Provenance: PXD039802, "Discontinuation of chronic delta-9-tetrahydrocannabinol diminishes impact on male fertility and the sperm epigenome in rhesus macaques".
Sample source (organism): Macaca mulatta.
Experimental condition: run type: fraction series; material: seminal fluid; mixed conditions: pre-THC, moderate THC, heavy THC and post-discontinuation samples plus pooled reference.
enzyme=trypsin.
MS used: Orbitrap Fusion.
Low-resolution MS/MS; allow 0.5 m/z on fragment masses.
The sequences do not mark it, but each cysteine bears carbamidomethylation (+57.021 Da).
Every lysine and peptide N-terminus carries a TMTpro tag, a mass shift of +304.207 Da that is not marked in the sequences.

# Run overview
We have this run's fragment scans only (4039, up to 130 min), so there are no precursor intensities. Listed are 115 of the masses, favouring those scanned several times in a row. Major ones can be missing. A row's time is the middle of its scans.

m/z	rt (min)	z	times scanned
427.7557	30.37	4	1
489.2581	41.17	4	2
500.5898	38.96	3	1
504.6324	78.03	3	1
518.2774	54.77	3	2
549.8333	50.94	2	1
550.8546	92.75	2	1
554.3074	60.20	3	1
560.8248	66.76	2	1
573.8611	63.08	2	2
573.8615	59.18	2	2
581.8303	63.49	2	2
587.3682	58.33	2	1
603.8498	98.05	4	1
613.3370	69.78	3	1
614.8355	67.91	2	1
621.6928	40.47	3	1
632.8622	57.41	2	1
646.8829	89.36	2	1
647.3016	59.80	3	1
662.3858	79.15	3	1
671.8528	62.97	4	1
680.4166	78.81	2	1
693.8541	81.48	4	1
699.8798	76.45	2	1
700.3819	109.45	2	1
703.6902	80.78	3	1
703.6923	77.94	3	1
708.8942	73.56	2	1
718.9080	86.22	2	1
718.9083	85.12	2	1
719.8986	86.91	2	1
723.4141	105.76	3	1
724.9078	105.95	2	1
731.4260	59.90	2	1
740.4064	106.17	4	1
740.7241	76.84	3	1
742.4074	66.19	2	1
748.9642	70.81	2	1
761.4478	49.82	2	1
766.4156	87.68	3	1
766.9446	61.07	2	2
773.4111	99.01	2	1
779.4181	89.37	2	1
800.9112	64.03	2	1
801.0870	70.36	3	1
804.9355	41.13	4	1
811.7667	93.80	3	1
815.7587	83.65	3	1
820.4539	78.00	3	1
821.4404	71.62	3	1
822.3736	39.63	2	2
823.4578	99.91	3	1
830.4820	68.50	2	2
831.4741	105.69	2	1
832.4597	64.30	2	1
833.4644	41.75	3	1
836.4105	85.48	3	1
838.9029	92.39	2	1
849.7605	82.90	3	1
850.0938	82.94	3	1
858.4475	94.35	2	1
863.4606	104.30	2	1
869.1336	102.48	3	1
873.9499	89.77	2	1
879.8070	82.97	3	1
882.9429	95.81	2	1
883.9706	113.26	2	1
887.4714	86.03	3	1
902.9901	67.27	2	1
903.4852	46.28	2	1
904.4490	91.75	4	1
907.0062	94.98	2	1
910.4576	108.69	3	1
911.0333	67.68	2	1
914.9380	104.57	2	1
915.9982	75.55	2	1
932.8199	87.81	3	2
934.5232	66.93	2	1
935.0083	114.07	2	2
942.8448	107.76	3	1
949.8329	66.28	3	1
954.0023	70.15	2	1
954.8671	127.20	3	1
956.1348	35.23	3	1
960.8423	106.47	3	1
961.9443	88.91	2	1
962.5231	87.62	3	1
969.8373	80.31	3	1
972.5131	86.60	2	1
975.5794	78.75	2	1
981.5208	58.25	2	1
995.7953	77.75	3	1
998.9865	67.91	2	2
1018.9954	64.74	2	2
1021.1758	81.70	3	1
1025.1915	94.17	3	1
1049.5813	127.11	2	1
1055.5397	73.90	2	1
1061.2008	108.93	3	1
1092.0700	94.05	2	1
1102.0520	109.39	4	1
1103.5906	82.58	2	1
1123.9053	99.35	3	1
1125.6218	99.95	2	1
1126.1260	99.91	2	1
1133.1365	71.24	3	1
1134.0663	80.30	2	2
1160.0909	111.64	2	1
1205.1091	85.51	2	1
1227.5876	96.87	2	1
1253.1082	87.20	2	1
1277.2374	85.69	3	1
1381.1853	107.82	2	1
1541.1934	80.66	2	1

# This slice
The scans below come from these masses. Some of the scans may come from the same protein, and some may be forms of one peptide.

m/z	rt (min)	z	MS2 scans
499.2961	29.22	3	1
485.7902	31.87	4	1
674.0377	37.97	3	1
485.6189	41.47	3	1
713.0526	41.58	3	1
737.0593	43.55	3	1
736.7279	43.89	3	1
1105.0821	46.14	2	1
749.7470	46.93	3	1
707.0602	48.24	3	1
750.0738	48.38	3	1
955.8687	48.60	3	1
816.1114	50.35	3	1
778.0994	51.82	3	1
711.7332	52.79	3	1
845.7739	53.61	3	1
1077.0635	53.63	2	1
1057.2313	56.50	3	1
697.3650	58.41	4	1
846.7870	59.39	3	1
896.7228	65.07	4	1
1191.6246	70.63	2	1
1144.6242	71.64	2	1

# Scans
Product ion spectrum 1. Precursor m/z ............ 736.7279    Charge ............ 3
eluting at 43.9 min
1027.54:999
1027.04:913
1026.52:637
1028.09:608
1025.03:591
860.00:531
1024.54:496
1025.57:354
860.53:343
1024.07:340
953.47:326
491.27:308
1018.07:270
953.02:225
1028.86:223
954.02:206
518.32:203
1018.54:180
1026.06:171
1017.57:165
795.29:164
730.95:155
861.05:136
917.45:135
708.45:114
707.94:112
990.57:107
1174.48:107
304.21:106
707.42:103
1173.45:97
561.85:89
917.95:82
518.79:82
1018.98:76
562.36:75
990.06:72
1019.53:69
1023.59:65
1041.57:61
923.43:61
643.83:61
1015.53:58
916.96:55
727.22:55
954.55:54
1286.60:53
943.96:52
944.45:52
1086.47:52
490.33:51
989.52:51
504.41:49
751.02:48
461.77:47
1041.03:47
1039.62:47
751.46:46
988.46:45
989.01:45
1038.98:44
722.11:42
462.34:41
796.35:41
Fragment matches:
mz,ion
304.21,y2
708.45,y6
795.29,y7
923.43,y8
1086.47,y9
1173.45,y10
1286.60,y11
860.00,y12^2
917.45,y13^2
490.33,b2
461.77,b3^2
518.32,b4^2
561.85,b5^2
707.42,b7^2
751.02,b8^2
953.47,b12^2
1018.54,b4-17
1017.57,b13^2 or b4-18
730.95,prec-18^3
796.35,y7+i
Likeliest peptide: ANKISYQSSSTEER (confidence 99%)

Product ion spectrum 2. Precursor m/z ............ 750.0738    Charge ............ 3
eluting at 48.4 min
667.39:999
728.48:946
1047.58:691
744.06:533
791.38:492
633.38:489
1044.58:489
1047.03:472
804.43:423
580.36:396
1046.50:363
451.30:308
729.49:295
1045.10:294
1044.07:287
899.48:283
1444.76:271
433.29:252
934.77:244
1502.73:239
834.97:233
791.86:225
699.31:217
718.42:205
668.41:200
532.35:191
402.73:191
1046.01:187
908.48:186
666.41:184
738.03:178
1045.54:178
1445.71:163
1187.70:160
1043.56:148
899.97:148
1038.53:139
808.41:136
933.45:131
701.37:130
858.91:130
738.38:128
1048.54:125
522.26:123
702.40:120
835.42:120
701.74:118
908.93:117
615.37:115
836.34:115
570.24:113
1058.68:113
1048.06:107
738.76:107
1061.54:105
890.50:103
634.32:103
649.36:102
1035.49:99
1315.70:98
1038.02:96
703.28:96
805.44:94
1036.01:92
Fragment matches:
mz,ion
451.30,y1
580.36,y2
667.39,y3
804.43,y4
402.73,y4^2
933.45,y5
1061.54,y6
1502.73,y10
808.41,y11^2
858.91,y12^2
908.48,y13^2
433.29,b1
532.35,b2
633.38,b3
1058.68,b7
1187.70,b8
1315.70,b9
1444.76,b10
791.38,b11^2
834.97,b12^2
1043.56,y6-18
615.37,b3-18
728.48,b4-18
890.50,b13-18^2
649.36,y3-18 or b9-18^2
899.48,b13^2 or y13-18^2
744.06,prec-18^3
634.32,b3+i
668.41,y3+i
805.44,y4+i
1445.71,b10+i
Likeliest peptide: QVTIPSQEQEHSQ(+0.98)K (confidence 99%)

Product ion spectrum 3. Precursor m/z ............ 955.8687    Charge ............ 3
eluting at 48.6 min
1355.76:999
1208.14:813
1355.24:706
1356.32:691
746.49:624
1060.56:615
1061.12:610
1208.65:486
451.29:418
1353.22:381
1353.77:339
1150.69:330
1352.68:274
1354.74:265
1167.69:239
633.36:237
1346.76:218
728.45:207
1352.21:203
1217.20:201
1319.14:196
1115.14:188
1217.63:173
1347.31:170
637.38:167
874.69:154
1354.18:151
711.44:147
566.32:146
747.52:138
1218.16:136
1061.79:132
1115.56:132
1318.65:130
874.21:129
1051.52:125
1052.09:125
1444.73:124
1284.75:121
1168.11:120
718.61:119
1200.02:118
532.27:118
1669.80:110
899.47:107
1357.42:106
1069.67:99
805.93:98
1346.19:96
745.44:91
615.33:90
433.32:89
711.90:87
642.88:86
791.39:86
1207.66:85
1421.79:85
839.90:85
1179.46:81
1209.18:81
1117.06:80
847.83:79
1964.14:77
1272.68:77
Compared with scan 2, this peptide measures about 617.38 Da heavier. Recurring here: scan 2's b2, b3, b10, b11^2 and y1. Moved by the same mass, divided by the ion's charge: scan 2's y3 to 1284.75 (y6 here), y4 to 1421.79 (y7 here), y4^2 to 711.44 (y7^2 here), y11^2 to 1117.06 (y14^2 here), y12^2 to 1167.69 (y15^2 here).
Fragment matches:
mz,ion
451.29,y1
566.32,y2
637.38,y3
1069.67,y4
1284.75,y6
642.88,y6^2
1421.79,y7
711.44,y7^2
839.90,y9^2
1060.56,y13^2
1117.06,y14^2
745.44,y14^3
1167.69,y15^2
1217.20,y16^2
532.27,b2
633.36,b3
746.49,b4
1444.73,b10
791.39,b11^2
1115.14,b14^2
1150.69,b15^2
1208.14,b16^2
615.33,b3-18
728.45,b4-18
433.32,b1 or y1-18
805.93,b16^3 or y16-18^3
1051.52,y13-18^2 or y4-18
747.52,b4+i
Likeliest peptide: QVTIPSQEQEHSQKAN(+0.98)K (confidence 99%)

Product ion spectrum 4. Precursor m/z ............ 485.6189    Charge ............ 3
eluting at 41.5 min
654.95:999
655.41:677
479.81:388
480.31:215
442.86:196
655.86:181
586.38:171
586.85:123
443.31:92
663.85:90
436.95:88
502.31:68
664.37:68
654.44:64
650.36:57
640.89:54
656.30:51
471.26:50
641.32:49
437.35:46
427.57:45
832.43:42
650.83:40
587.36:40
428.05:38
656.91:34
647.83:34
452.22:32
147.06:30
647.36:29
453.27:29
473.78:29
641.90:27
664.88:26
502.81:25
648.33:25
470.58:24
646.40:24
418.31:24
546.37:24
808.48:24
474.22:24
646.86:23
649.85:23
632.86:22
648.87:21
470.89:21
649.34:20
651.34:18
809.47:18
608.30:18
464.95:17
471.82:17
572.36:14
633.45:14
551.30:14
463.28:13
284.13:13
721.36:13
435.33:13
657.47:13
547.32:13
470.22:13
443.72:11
Fragment matches:
mz,ion
147.06,y1
452.22,y4
808.48,y7
418.31,b1
546.37,b2
647.36,b3
502.31,b6^2
586.38,b8^2
654.95,b9^2
436.95,b9^3
479.81,prec-18^3
Likeliest peptide: LQTSLRPAHQ (confidence 99%)

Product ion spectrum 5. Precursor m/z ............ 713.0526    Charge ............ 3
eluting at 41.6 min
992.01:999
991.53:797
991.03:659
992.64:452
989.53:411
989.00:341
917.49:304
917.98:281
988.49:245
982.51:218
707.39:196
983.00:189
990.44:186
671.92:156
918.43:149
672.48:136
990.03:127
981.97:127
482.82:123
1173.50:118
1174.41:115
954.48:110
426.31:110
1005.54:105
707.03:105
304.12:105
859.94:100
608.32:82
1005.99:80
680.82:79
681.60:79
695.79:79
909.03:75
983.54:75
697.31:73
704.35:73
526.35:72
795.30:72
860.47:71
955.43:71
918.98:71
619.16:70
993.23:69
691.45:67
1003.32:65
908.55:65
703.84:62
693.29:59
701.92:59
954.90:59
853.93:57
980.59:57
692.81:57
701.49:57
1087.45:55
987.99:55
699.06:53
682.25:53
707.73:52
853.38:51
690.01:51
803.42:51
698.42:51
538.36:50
Compared with scan 1, this peptide measures about 71.03 Da lighter. Shared peaks include scan 1's y2, y7, y10 and y12^2. Moved by the same mass, divided by the ion's charge: scan 1's b3^2 to 426.31 (b2^2 here), b4^2 to 482.82 (b3^2 here), b5^2 to 526.35 (b4^2 here), b7^2 to 671.92 (b6^2 here), b12^2 to 917.49 (b11^2 here).
Fragment matches:
mz,ion
304.12,y2
795.30,y7
1173.50,y10
859.94,y12^2
426.31,b2^2
482.82,b3^2
526.35,b4^2
608.32,b5^2
671.92,b6^2
917.49,b11^2
982.51,b12^2
707.39,prec-18^3
Likeliest peptide: NKISYQSSSTEER (confidence 99%)

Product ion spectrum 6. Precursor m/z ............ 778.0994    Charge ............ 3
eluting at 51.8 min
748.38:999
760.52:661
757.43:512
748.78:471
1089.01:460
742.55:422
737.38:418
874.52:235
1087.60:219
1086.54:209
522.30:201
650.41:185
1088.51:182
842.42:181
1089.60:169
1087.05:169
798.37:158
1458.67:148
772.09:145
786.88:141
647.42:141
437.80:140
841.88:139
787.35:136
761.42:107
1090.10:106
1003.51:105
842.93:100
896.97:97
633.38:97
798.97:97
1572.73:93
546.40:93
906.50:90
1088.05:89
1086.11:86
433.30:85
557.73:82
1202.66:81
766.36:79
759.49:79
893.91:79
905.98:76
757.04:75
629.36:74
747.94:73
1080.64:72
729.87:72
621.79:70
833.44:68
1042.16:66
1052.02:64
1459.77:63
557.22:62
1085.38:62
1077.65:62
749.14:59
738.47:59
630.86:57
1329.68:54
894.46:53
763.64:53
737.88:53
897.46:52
Fragment matches:
mz,ion
522.30,y2
650.41,y3
737.38,y4
874.52,y5
437.80,y5^2
1003.51,y6
630.86,y8^2
1572.73,y11
786.88,y11^2
893.91,y13^2
433.30,b1
546.40,b2
647.42,b3
760.52,b4
1329.68,b9
798.37,b11^2
842.42,b12^2
905.98,b13^2
748.38,b14^3
633.38,y3-17
621.79,y8-18^2
629.36,b3-18
896.97,b13-18^2
742.55,b4-18 or b14-18^3
1458.67,y10-17 or b10
772.09,prec-18^3
761.42,b4+i
Likeliest peptide: QITIPSQEQEHSQKA (confidence 99%)

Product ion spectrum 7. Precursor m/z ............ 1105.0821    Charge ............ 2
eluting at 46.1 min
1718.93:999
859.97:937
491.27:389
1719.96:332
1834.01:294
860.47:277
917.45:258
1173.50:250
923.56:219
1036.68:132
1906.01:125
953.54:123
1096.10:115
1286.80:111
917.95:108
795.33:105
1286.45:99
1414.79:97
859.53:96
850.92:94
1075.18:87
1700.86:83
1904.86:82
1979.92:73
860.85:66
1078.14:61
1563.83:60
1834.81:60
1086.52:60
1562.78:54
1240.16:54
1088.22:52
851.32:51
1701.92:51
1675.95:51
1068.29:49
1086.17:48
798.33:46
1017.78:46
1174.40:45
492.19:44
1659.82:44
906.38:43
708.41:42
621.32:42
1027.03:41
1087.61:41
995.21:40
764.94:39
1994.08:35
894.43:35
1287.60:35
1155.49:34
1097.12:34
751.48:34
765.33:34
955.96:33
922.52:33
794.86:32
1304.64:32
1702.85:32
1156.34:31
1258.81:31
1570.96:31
Against scan 1, the neutral mass is about 0.99 Da heavier. Shared peaks include scan 1's b12^2, y6, y7, y9, y10, y11, y12^2 and y13^2.
Fragment matches:
mz,ion
621.32,y5
708.41,y6
795.33,y7
1086.52,y9
1173.50,y10
1286.45,y11
1718.93,y12
859.97,y12^2
1834.01,y13
917.45,y13^2
491.27,b2
923.56,b3
1036.68,b4
1286.80,b6
1414.79,b7
751.48,b8^2
1675.95,b10
1906.01,b12
953.54,b12^2
906.38,y8-17
1155.49,y10-18
1700.86,y12-18
850.92,y12-18^2
1570.96,b9-18
1258.81,a6
1096.10,prec-18^2
492.19,b2+i
1087.61,y9+i
1156.34,y10-18+i
1174.40,y10+i
1287.60,b6+i
1719.96,y12+i
1834.81,y13+i
Likeliest peptide: AN(+0.98)KISYQSSSTEER (confidence 99%)

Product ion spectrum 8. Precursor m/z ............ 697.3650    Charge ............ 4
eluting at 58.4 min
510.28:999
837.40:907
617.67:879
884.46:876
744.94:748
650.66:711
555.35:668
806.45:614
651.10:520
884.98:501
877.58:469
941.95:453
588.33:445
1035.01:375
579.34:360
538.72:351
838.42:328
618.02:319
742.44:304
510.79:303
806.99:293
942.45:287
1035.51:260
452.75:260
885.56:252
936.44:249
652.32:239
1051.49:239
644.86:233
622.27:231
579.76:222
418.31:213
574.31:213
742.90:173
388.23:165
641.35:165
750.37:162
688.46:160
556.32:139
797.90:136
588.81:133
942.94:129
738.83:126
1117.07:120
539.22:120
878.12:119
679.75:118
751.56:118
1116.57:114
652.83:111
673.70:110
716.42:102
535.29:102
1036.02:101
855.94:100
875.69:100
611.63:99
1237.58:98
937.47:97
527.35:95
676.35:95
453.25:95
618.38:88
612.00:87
Fragment matches:
mz,ion
535.29,y4
622.27,y5
750.37,y6
837.40,y7
936.44,y8
1051.49,y9
742.44,y10^2
806.45,y11^2
855.94,y12^2
884.46,y13^2
941.95,y14^2
1035.01,y16^2
1116.57,y17^2
744.94,y17^3
418.31,b1
555.35,b2
388.23,b4^2
452.75,b5^2
510.28,b6^2
538.72,b7^2
588.33,b8^2
652.83,b9^2
617.67,b11^3
527.35,a2
556.32,b2+i
838.42,y7+i
937.47,y8+i
Likeliest peptide: LHYGEN(+0.98)GVQKDVSQSSICR (confidence 98%)

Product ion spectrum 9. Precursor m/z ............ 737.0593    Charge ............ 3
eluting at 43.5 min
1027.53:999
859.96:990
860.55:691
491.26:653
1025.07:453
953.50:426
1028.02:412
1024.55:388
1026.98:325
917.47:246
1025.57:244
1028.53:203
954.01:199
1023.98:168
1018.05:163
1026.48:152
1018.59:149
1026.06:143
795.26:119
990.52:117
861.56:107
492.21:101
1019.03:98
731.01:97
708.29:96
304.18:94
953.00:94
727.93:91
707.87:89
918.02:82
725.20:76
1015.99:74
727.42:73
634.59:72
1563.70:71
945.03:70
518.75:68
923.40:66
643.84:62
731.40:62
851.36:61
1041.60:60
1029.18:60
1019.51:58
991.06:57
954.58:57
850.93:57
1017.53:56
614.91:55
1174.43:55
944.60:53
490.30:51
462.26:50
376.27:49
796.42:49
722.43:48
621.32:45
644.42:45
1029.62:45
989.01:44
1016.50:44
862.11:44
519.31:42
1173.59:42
The same neutral mass as scan 7, at another charge, but 3 min earlier. Recurring here: that scan's b2, b12^2, y5, y6, y10, y12^2 and y13^2.
Fragment matches:
mz,ion
304.18,y2
621.32,y5
708.29,y6
923.40,y8
1173.59,y10
859.96,y12^2
917.47,y13^2
376.27,b1
491.26,b2
518.75,b4^2
707.87,b7^2
953.50,b12^2
1018.05,b13^2
850.93,y12-18^2
944.60,b12-18^2
795.26,y7 or b9^2
731.01,prec-18^3
492.21,b2+i
Likeliest peptide: AN(+0.98)KISYQSSSTEER (confidence 98%)

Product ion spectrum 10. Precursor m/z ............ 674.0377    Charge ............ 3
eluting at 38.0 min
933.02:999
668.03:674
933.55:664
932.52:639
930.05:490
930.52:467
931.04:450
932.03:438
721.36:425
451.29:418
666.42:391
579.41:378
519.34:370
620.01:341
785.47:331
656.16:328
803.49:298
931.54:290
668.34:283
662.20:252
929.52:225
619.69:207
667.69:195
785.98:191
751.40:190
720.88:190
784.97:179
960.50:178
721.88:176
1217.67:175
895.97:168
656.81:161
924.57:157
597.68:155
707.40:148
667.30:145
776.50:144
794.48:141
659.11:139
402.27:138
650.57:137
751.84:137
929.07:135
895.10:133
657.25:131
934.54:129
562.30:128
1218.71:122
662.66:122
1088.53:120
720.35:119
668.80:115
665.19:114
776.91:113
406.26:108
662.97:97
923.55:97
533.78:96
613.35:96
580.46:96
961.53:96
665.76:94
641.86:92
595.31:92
Compared with scan 2, the neutral mass is about 228.11 Da lighter. Recurring here: scan 2's y1 and y4^2. Shifted by that mass, divided by the ion's charge: that scan's b12^2 to 721.36 (b10^2 here).
Fragment matches:
mz,ion
451.29,y1
579.41,y2
666.42,y3
803.49,y4
402.27,y4^2
932.52,y5
595.31,y7^2
751.40,y10^2
406.26,b1
519.34,b2
960.50,b6
1088.53,b7
1217.67,b8
721.36,b10^2
785.47,b11^2
776.50,b11-18^2
668.03,prec-18^3
580.46,y2+i
667.30,y3+i
961.53,b6+i
1218.71,b8+i
Likeliest peptide: TIPSQEQEHSQK (confidence 99%)

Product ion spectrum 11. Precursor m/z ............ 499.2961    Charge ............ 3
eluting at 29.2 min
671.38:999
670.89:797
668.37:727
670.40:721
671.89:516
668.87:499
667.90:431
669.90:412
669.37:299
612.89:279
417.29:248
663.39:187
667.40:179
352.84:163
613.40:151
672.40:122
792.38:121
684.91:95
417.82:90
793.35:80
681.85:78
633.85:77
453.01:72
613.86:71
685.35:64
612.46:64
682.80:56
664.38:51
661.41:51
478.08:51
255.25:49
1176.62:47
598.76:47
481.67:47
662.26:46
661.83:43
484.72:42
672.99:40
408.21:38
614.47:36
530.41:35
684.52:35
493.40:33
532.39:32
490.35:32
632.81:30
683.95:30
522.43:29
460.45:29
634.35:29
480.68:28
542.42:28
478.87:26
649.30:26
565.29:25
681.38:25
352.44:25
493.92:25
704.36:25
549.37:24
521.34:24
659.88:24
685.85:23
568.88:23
Fragment matches:
mz,ion
704.36,y3
352.84,y3^2
417.29,y4^2
532.39,y6^2
663.39,b3
792.38,b4
612.89,b5^2
661.41,b6^2
664.38,b3+i
793.35,b4+i
Likeliest peptide: QTEEKPR (confidence 90%)

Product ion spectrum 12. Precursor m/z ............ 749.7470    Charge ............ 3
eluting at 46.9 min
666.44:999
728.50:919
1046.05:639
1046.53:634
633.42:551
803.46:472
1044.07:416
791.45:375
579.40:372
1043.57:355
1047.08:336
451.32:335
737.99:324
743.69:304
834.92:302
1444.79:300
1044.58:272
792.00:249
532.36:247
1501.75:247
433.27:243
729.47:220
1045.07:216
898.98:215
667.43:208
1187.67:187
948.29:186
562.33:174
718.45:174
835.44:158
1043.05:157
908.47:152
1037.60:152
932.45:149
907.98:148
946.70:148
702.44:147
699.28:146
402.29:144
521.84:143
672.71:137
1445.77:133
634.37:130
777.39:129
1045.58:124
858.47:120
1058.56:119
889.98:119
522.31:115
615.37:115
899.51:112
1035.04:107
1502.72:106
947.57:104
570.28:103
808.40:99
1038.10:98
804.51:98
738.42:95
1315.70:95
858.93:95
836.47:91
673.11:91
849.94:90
Against scan 2, this peptide measures about 0.98 Da lighter. Recurring here: that scan's b10, b11^2, b12^2, y1, y4^2, y11^2, y12^2 and y13^2.
Fragment matches:
mz,ion
451.32,y1
579.40,y2
666.44,y3
803.46,y4
402.29,y4^2
932.45,y5
1501.75,y10
808.40,y11^2
858.47,y12^2
908.47,y13^2
433.27,b1
532.36,b2
633.42,b3
1058.56,b7
1187.67,b8
1315.70,b9
1444.79,b10
791.45,b11^2
834.92,b12^2
562.33,y2-17
1043.57,y6-17
615.37,b3-18
728.50,b4-18
889.98,b13-18^2
718.45,a4
898.98,b13^2 or y13-18^2
743.69,prec-18^3
634.37,b3+i
667.43,y3+i
804.51,y4+i
1445.77,b10+i
1502.72,y10+i
Likeliest peptide: QVTIPSQEQEHSQK (confidence 99%)

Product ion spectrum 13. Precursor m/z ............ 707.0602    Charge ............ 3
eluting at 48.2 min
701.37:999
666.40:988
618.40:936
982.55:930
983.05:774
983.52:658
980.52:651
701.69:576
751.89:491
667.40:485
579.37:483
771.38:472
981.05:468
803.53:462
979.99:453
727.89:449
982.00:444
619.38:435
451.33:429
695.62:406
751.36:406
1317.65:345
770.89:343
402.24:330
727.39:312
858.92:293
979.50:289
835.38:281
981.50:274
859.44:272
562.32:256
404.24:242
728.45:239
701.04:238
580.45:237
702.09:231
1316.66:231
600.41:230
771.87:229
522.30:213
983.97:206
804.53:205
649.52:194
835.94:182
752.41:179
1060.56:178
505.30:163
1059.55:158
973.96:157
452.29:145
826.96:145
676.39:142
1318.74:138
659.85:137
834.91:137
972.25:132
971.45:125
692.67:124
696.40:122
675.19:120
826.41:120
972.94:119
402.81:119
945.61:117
Relative to scan 10, this peptide measures about 99.07 Da heavier. Recurring here: scan 10's y1, y2, y3, y4 and y10^2. Moved by the same mass, divided by the ion's charge: scan 10's b1 to 505.30 (b2 here), b2 to 618.40 (b3 here), b6 to 1059.55 (b7 here), b8 to 1316.66 (b9 here), b10^2 to 771.38 (b11^2 here).
Fragment matches:
mz,ion
451.33,y1
579.37,y2
666.40,y3
803.53,y4
1060.56,y6
1317.65,y8
751.36,y10^2
858.92,y12^2
404.24,b1
505.30,b2
618.40,b3
1059.55,b7
1316.66,b9
727.39,b10^2
771.38,b11^2
835.38,b12^2
562.32,y2-17
600.41,b3-18
826.41,b12-17^2 or b12-18^2
701.37,prec-18^3
452.29,y1+i
580.45,y2+i
619.38,b3+i
667.40,y3+i
804.53,y4+i
1318.74,y8+i
Likeliest peptide: VTIPSQEQEHSQK (confidence 99%)

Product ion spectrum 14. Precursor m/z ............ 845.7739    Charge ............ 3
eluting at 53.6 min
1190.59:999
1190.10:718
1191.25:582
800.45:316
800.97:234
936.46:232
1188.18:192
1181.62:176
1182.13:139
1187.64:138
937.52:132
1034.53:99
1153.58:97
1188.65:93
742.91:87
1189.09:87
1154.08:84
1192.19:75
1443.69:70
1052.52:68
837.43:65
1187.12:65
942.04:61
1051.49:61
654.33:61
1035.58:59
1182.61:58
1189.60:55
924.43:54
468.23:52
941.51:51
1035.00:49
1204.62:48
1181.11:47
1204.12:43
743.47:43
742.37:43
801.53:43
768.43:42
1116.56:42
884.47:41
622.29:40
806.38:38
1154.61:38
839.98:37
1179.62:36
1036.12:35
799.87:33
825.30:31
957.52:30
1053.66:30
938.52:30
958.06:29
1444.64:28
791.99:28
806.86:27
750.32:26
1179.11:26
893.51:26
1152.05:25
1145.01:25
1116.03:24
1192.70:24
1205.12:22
Compared with scan 8, this peptide measures about 251.13 Da lighter. Recurring here: scan 8's y5, y6, y7, y8, y9, y10^2, y11^2 and y14^2.
Fragment matches:
mz,ion
622.29,y5
750.32,y6
837.43,y7
936.46,y8
1051.49,y9
742.37,y10^2
806.38,y11^2
941.51,y14^2
468.23,b1
654.33,b3
768.43,b4
924.43,b6
1052.52,b7
800.45,b9^2
893.51,b11^2
957.52,b12^2
1181.11,b16^2
1034.53,y16^2 or b7-18
937.52,y8+i
1053.66,b7+i
Likeliest peptide: YGENGVQKDVSQSSICR (confidence 99%)

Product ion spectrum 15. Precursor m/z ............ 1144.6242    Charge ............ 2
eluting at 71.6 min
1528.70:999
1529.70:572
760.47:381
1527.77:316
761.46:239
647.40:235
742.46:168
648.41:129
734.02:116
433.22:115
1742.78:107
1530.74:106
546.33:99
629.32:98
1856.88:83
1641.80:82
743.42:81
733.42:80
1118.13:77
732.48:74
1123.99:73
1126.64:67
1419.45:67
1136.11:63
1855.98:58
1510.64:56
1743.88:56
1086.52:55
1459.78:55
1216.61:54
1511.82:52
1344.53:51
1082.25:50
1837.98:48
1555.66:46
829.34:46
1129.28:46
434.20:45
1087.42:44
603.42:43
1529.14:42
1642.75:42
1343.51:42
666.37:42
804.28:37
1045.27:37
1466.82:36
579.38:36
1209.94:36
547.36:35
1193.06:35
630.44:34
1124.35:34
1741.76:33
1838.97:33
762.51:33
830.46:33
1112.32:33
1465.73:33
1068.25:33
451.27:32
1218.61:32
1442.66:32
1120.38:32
Fragment matches:
mz,ion
451.27,y1
579.38,y2
666.37,y3
1216.61,y7
1344.53,y8
1528.70,y10
1641.80,y11
1742.78,y12
1855.98,y13
433.22,b1
546.33,b2
647.40,b3
760.47,b4
1459.78,b10
1510.64,y10-18
629.32,b3-18
742.46,b4-18
1442.66,b10-17
732.48,a4
547.36,b2+i
761.46,b4+i
1511.82,y10-18+i
1642.75,y11+i
1743.88,y12+i
Likeliest peptide: QITIPSQEQ(+0.98)EYSQK (confidence 70%) / QITIPSQ(+0.98)EQEYSQK (confidence 15%) / none of these (confidence 15%)
These differ only in where the modification sits.

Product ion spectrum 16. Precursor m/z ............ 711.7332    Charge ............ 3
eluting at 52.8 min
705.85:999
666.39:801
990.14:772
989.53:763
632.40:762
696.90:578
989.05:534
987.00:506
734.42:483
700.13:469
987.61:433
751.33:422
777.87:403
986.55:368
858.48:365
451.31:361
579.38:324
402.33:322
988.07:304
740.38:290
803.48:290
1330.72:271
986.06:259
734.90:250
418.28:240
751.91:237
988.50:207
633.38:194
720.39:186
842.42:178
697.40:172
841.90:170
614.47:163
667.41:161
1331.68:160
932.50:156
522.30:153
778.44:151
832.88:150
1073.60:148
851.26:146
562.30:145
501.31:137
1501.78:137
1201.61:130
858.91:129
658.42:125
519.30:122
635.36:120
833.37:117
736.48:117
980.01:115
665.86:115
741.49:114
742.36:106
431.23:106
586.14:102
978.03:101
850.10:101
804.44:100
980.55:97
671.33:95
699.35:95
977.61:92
Relative to scan 10, the neutral mass is about 113.09 Da heavier. Recurring here: scan 10's y1, y2, y3, y4, y4^2, y5 and y10^2. Shifted by that mass: that scan's b1 to 519.30 (b2 here), b2 to 632.40 (b3 here), b6 to 1073.60 (b7 here), b7 to 1201.61 (b8 here), b8 to 1330.72 (b9 here).
Fragment matches:
mz,ion
451.31,y1
579.38,y2
666.39,y3
803.48,y4
402.33,y4^2
932.50,y5
1501.78,y10
751.33,y10^2
858.48,y12^2
418.28,b1
519.30,b2
632.40,b3
1073.60,b7
1201.61,b8
1330.72,b9
665.86,b9^2
734.42,b10^2
777.87,b11^2
842.42,b12^2
562.30,y2-17
614.47,b3-18
832.88,b12-18^2
501.31,b2-18 or y10^3
705.85,prec-18^3
633.38,b3+i
667.41,y3+i
804.44,y4+i
1331.68,b9+i
Likeliest peptide: ITIPSQEQEHSQK (confidence 99%)

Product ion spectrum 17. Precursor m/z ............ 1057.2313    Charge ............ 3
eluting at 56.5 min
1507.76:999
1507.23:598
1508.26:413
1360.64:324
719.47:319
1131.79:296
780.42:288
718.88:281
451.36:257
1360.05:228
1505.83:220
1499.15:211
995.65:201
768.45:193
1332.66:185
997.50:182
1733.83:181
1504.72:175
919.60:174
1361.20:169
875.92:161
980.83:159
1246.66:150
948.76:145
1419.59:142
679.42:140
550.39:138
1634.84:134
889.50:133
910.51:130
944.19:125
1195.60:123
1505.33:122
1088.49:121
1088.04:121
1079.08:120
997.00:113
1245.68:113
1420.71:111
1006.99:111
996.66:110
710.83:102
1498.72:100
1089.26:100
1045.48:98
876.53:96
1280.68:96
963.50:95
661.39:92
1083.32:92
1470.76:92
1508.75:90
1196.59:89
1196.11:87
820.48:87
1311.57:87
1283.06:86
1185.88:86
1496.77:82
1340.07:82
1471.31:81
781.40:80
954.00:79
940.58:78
Fragment matches:
mz,ion
451.36,y1
550.39,y2
679.42,y3
780.42,y4
995.65,y6
1245.68,y8
1332.66,y9
1419.59,y10
710.83,y10^2
1634.84,y12
1733.83,y13
1283.06,y18^2
1340.07,y19^2
889.50,b6
718.88,b8^2
768.45,b9^2
875.92,b11^2
919.60,b12^2
963.50,b13^2
1006.99,b14^2
1088.49,b15^2
1131.79,b16^2
1195.60,b17^2
1360.64,b20^2
910.51,b12-18^2
954.00,b13-18^2
997.50,b14-18^2
1079.08,b15-18^2
1507.76,a9
661.39,y3-18 or b7^2
781.40,y4+i
996.66,y6+i
1420.71,y10+i
Likeliest peptide: GENGVQKDVSQSSSYSQTEVK (confidence 99%)

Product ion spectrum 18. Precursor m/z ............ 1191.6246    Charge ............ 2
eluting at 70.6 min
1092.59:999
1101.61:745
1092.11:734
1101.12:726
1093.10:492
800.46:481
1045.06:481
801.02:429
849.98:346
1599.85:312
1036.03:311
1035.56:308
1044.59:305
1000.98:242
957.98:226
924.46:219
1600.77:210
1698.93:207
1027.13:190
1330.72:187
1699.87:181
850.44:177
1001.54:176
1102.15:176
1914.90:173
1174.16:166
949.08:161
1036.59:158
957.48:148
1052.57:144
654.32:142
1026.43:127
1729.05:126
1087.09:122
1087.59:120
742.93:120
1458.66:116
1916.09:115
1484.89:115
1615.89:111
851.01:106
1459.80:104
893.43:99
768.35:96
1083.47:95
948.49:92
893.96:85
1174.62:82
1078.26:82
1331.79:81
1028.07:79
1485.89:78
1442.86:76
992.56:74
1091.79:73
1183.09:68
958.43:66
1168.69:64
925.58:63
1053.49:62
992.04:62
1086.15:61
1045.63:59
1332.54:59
Fragment matches:
mz,ion
1330.72,y9
1458.66,y10
1914.90,y15
654.32,b3
768.35,b4
924.46,b6
1052.57,b7
1484.89,b8
742.93,b8^2
1599.85,b9
800.46,b9^2
1698.93,b10
849.98,b10^2
893.43,b11^2
957.48,b12^2
1000.98,b13^2
1044.59,b14^2
1101.12,b15^2
992.04,b13-18^2
1035.56,b7-17 or b14-18^2
925.58,b6+i
1053.49,b7+i
1331.79,y9+i
1459.80,y10+i
1485.89,b8+i
1600.77,b9+i
1699.87,b10+i
1916.09,y15+i
Likeliest peptide: YGENGVQKDVSQSSIY (confidence 99%)

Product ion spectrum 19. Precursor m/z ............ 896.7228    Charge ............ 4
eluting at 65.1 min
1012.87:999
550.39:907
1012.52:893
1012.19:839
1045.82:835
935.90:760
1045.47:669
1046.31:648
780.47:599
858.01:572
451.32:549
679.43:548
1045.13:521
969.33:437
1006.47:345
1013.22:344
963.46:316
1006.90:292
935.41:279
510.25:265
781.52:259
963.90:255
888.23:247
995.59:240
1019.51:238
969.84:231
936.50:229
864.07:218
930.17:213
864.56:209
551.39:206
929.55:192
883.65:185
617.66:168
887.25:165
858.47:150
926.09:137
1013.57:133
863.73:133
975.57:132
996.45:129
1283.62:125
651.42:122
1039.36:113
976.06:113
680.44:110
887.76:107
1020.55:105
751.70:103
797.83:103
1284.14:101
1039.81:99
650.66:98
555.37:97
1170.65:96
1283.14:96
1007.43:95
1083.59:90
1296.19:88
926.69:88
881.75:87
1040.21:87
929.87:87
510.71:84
Relative to scan 17, this peptide measures about 414.19 Da heavier. The peaks in common include scan 17's y1, y2, y3, y4, y6 and y18^2. Moved by the same mass, divided by the ion's charge: scan 17's b8^2 to 926.09 (b11^2 here), b9^2 to 975.57 (b12^2 here).
Fragment matches:
mz,ion
451.32,y1
550.39,y2
679.43,y3
780.47,y4
995.59,y6
1283.14,y18^2
555.37,b2
1019.51,b6
510.25,b6^2
926.09,b11^2
975.57,b12^2
969.33,b21^3
1012.52,b22^3
1045.47,b23^3
551.39,y2+i
680.44,y3+i
781.52,y4+i
996.45,y6+i
1020.55,b6+i
Likeliest peptide: LHYGEN(+0.98)GVQKDVSQSSSYSQTEVK (confidence 90%)

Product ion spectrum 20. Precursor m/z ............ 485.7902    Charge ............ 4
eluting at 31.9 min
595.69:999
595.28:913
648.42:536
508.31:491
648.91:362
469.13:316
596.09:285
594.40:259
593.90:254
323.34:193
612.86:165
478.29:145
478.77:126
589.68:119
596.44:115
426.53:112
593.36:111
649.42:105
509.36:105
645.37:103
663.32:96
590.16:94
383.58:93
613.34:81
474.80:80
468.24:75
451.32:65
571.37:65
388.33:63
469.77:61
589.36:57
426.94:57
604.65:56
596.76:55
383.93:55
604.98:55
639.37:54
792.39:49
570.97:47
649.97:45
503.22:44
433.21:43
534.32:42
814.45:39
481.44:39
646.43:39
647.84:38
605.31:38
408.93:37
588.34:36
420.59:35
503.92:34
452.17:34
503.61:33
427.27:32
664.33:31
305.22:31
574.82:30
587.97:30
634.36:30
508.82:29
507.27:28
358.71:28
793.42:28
Fragment matches:
mz,ion
451.32,y1
508.31,y2
645.37,y3
323.34,y3^2
534.32,b2
663.32,b3
792.39,b4
612.86,b5^2
648.42,b6^2
646.43,y3+i
664.33,b3+i
793.42,b4+i
Likeliest peptide: QTEEKAHGK (confidence 99%)

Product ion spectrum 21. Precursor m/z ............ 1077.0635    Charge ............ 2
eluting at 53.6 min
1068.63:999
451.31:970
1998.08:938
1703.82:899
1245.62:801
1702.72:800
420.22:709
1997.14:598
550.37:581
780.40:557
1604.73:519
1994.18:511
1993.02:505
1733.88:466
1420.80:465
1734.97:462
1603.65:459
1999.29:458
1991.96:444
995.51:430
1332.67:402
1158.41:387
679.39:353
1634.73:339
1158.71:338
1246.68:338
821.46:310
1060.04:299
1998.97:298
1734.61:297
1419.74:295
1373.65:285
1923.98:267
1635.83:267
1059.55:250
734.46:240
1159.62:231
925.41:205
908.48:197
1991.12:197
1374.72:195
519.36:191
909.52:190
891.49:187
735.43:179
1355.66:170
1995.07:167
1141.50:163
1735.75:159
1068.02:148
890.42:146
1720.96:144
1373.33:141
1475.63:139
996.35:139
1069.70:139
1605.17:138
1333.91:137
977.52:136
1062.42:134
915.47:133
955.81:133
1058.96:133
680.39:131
Compared with scan 17, the neutral mass is about 1016.56 Da lighter. Recurring here: that scan's y2, y3, y4, y8, y9, y10, y12 and y13.
Fragment matches:
mz,ion
451.31,y1
550.37,y2
679.39,y3
780.40,y4
1158.71,y7
1245.62,y8
1332.67,y9
1419.74,y10
1634.73,y12
1733.88,y13
420.22,b1
519.36,b2
734.46,b4
821.46,b5
1373.65,b10
1603.65,b12
1702.72,b13
890.42,b6-18
1141.50,b8-17
1355.66,b10-18
891.49,y5-17 or b6-17
908.48,b6 or y5
977.52,y6-18 or b7-18
995.51,y6 or b7
1068.02,prec-18^2
680.39,y3+i
1159.62,y7+i
1246.68,y8+i
1374.72,b10+i
1604.73,b12+i
1635.83,y12+i
1703.82,b13+i
Likeliest peptide: DVSQSSSYSQTEVK (confidence 99%)

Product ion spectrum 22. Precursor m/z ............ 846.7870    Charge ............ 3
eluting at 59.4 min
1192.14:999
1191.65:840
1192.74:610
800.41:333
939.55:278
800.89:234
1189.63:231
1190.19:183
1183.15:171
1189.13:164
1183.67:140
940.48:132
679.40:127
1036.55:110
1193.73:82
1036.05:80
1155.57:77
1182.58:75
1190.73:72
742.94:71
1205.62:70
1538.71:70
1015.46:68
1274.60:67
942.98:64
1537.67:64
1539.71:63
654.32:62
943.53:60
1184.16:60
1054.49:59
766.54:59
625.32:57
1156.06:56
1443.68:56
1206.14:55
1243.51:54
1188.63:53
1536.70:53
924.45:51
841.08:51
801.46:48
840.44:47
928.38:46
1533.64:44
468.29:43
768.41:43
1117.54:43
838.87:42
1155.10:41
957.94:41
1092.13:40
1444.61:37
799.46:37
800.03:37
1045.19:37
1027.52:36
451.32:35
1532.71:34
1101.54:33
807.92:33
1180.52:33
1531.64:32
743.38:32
Relative to scan 18, this peptide measures about 156.10 Da heavier. Recurring here: that scan's b3, b4, b6, b8^2 and b9^2.
Fragment matches:
mz,ion
451.32,y3
625.32,y5
840.44,y7
939.55,y8
1054.49,y9
807.92,y11^2
942.98,y14^2
468.29,b1
654.32,b3
768.41,b4
924.45,b6
742.94,b8^2
800.41,b9^2
1182.58,b16^2
940.48,y8+i
Likeliest peptide: YGENGVQKDVSQSSIYR (confidence 99%)

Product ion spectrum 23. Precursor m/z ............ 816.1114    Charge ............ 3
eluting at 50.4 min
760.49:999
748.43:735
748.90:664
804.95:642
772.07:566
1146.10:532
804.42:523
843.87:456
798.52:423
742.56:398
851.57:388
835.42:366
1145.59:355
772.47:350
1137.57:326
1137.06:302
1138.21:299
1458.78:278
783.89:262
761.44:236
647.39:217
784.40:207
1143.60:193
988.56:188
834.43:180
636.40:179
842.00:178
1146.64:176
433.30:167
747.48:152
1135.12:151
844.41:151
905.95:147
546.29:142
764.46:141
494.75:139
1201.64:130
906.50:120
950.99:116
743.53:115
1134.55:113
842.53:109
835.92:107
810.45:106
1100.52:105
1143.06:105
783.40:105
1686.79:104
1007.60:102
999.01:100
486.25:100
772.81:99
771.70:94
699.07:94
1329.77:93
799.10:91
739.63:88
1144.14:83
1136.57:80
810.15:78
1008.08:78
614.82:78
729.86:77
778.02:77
Relative to scan 6, the neutral mass is about 114.04 Da heavier. The peaks in common include that scan's b2, b3, b4, b9, b11^2, b12^2, b13^2 and b14^3. Shifted by that mass, divided by the ion's charge: that scan's y2 to 636.40 (y3 here), y3 to 764.46 (y4 here), y4 to 851.57 (y5 here), y5 to 988.56 (y6 here), y5^2 to 494.75 (y6^2 here).
Fragment matches:
mz,ion
636.40,y3
764.46,y4
851.57,y5
988.56,y6
494.75,y6^2
1686.79,y12
843.87,y12^2
950.99,y14^2
1007.60,y15^2
433.30,b1
546.29,b2
647.39,b3
760.49,b4
1201.64,b8
1329.77,b9
1458.78,b10
729.86,b10^2
798.52,b11^2
842.00,b12^2
905.95,b13^2
748.43,b14^3
772.07,b15^3
747.48,y4-17
834.43,y5-17
1100.52,y7-17
810.45,prec-18^3
761.44,b4+i
Likeliest peptide: QITIPSQEQEHSQKAN (confidence 99%)

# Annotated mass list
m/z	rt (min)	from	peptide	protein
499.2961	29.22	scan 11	QTEEKPR	Semenogelin II (A0A5F8AN13)
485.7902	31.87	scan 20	QTEEKAHGK	Semenogelin II (A0A5F8AN13)
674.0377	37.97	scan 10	TIPSQEQEHSQK	Semenogelin II (A0A5F8AN13)
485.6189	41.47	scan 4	LQTSLRPAHQ	Semenogelin II (A0A5F8AN13)
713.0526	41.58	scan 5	NKISYQSSSTEER	Semenogelin II (A0A5F8AN13)
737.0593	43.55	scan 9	AN(+0.98)KISYQSSSTEER	Semenogelin II (A0A5F8AN13)
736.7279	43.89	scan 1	ANKISYQSSSTEER	Semenogelin II (A0A5F8AN13)
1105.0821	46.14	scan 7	AN(+0.98)KISYQSSSTEER	Semenogelin II (A0A5F8AN13)
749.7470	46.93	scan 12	QVTIPSQEQEHSQK	Semenogelin II (A0A5F8AN13)
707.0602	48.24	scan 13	VTIPSQEQEHSQK	Semenogelin II (A0A5F8AN13)
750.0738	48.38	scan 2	QVTIPSQEQEHSQ(+0.98)K	Semenogelin II (A0A5F8AN13)
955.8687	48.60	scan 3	QVTIPSQEQEHSQKAN(+0.98)K	Semenogelin II (A0A5F8AN13)
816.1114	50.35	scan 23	QITIPSQEQEHSQKAN	Semenogelin II (A0A5F8AN13)
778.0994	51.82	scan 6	QITIPSQEQEHSQKA	Semenogelin II (A0A5F8AN13)
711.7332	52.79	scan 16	ITIPSQEQEHSQK	Semenogelin II (A0A5F8AN13)
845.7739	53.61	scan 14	YGENGVQKDVSQSSICR	Semenogelin II (A0A5F8AN13)
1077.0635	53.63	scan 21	DVSQSSSYSQTEVK	Semenogelin II (A0A5F8AN13)
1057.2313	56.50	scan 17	GENGVQKDVSQSSSYSQTEVK	Semenogelin II (A0A5F8AN13)
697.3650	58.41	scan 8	LHYGEN(+0.98)GVQKDVSQSSICR	Semenogelin II (A0A5F8AN13)
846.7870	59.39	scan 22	YGENGVQKDVSQSSIYR	Semenogelin II (A0A5F8AN13)
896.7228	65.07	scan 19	LHYGEN(+0.98)GVQKDVSQSSSYSQTEVK	Semenogelin II (A0A5F8AN13)
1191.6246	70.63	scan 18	YGENGVQKDVSQSSIY	Semenogelin II (A0A5F8AN13)
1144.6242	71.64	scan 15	QITIPSQEQ(+0.98)EYSQK (site uncertain)	Semenogelin II (A0A5F8AN13)

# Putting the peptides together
- Scans 1, 2, 3, 4, 5, 6, 7, 8, 9, 10, 11, 12, 13, 14, 15, 16, 17, 18, 19, 20, 21, 22 and 23: 20 peptides of Semenogelin II (A0A5F8AN13). These scans cover residues 228-237, 292-315, 323-338, 354-379, 383-410, 412-437 and 443-456 of its 756 residues.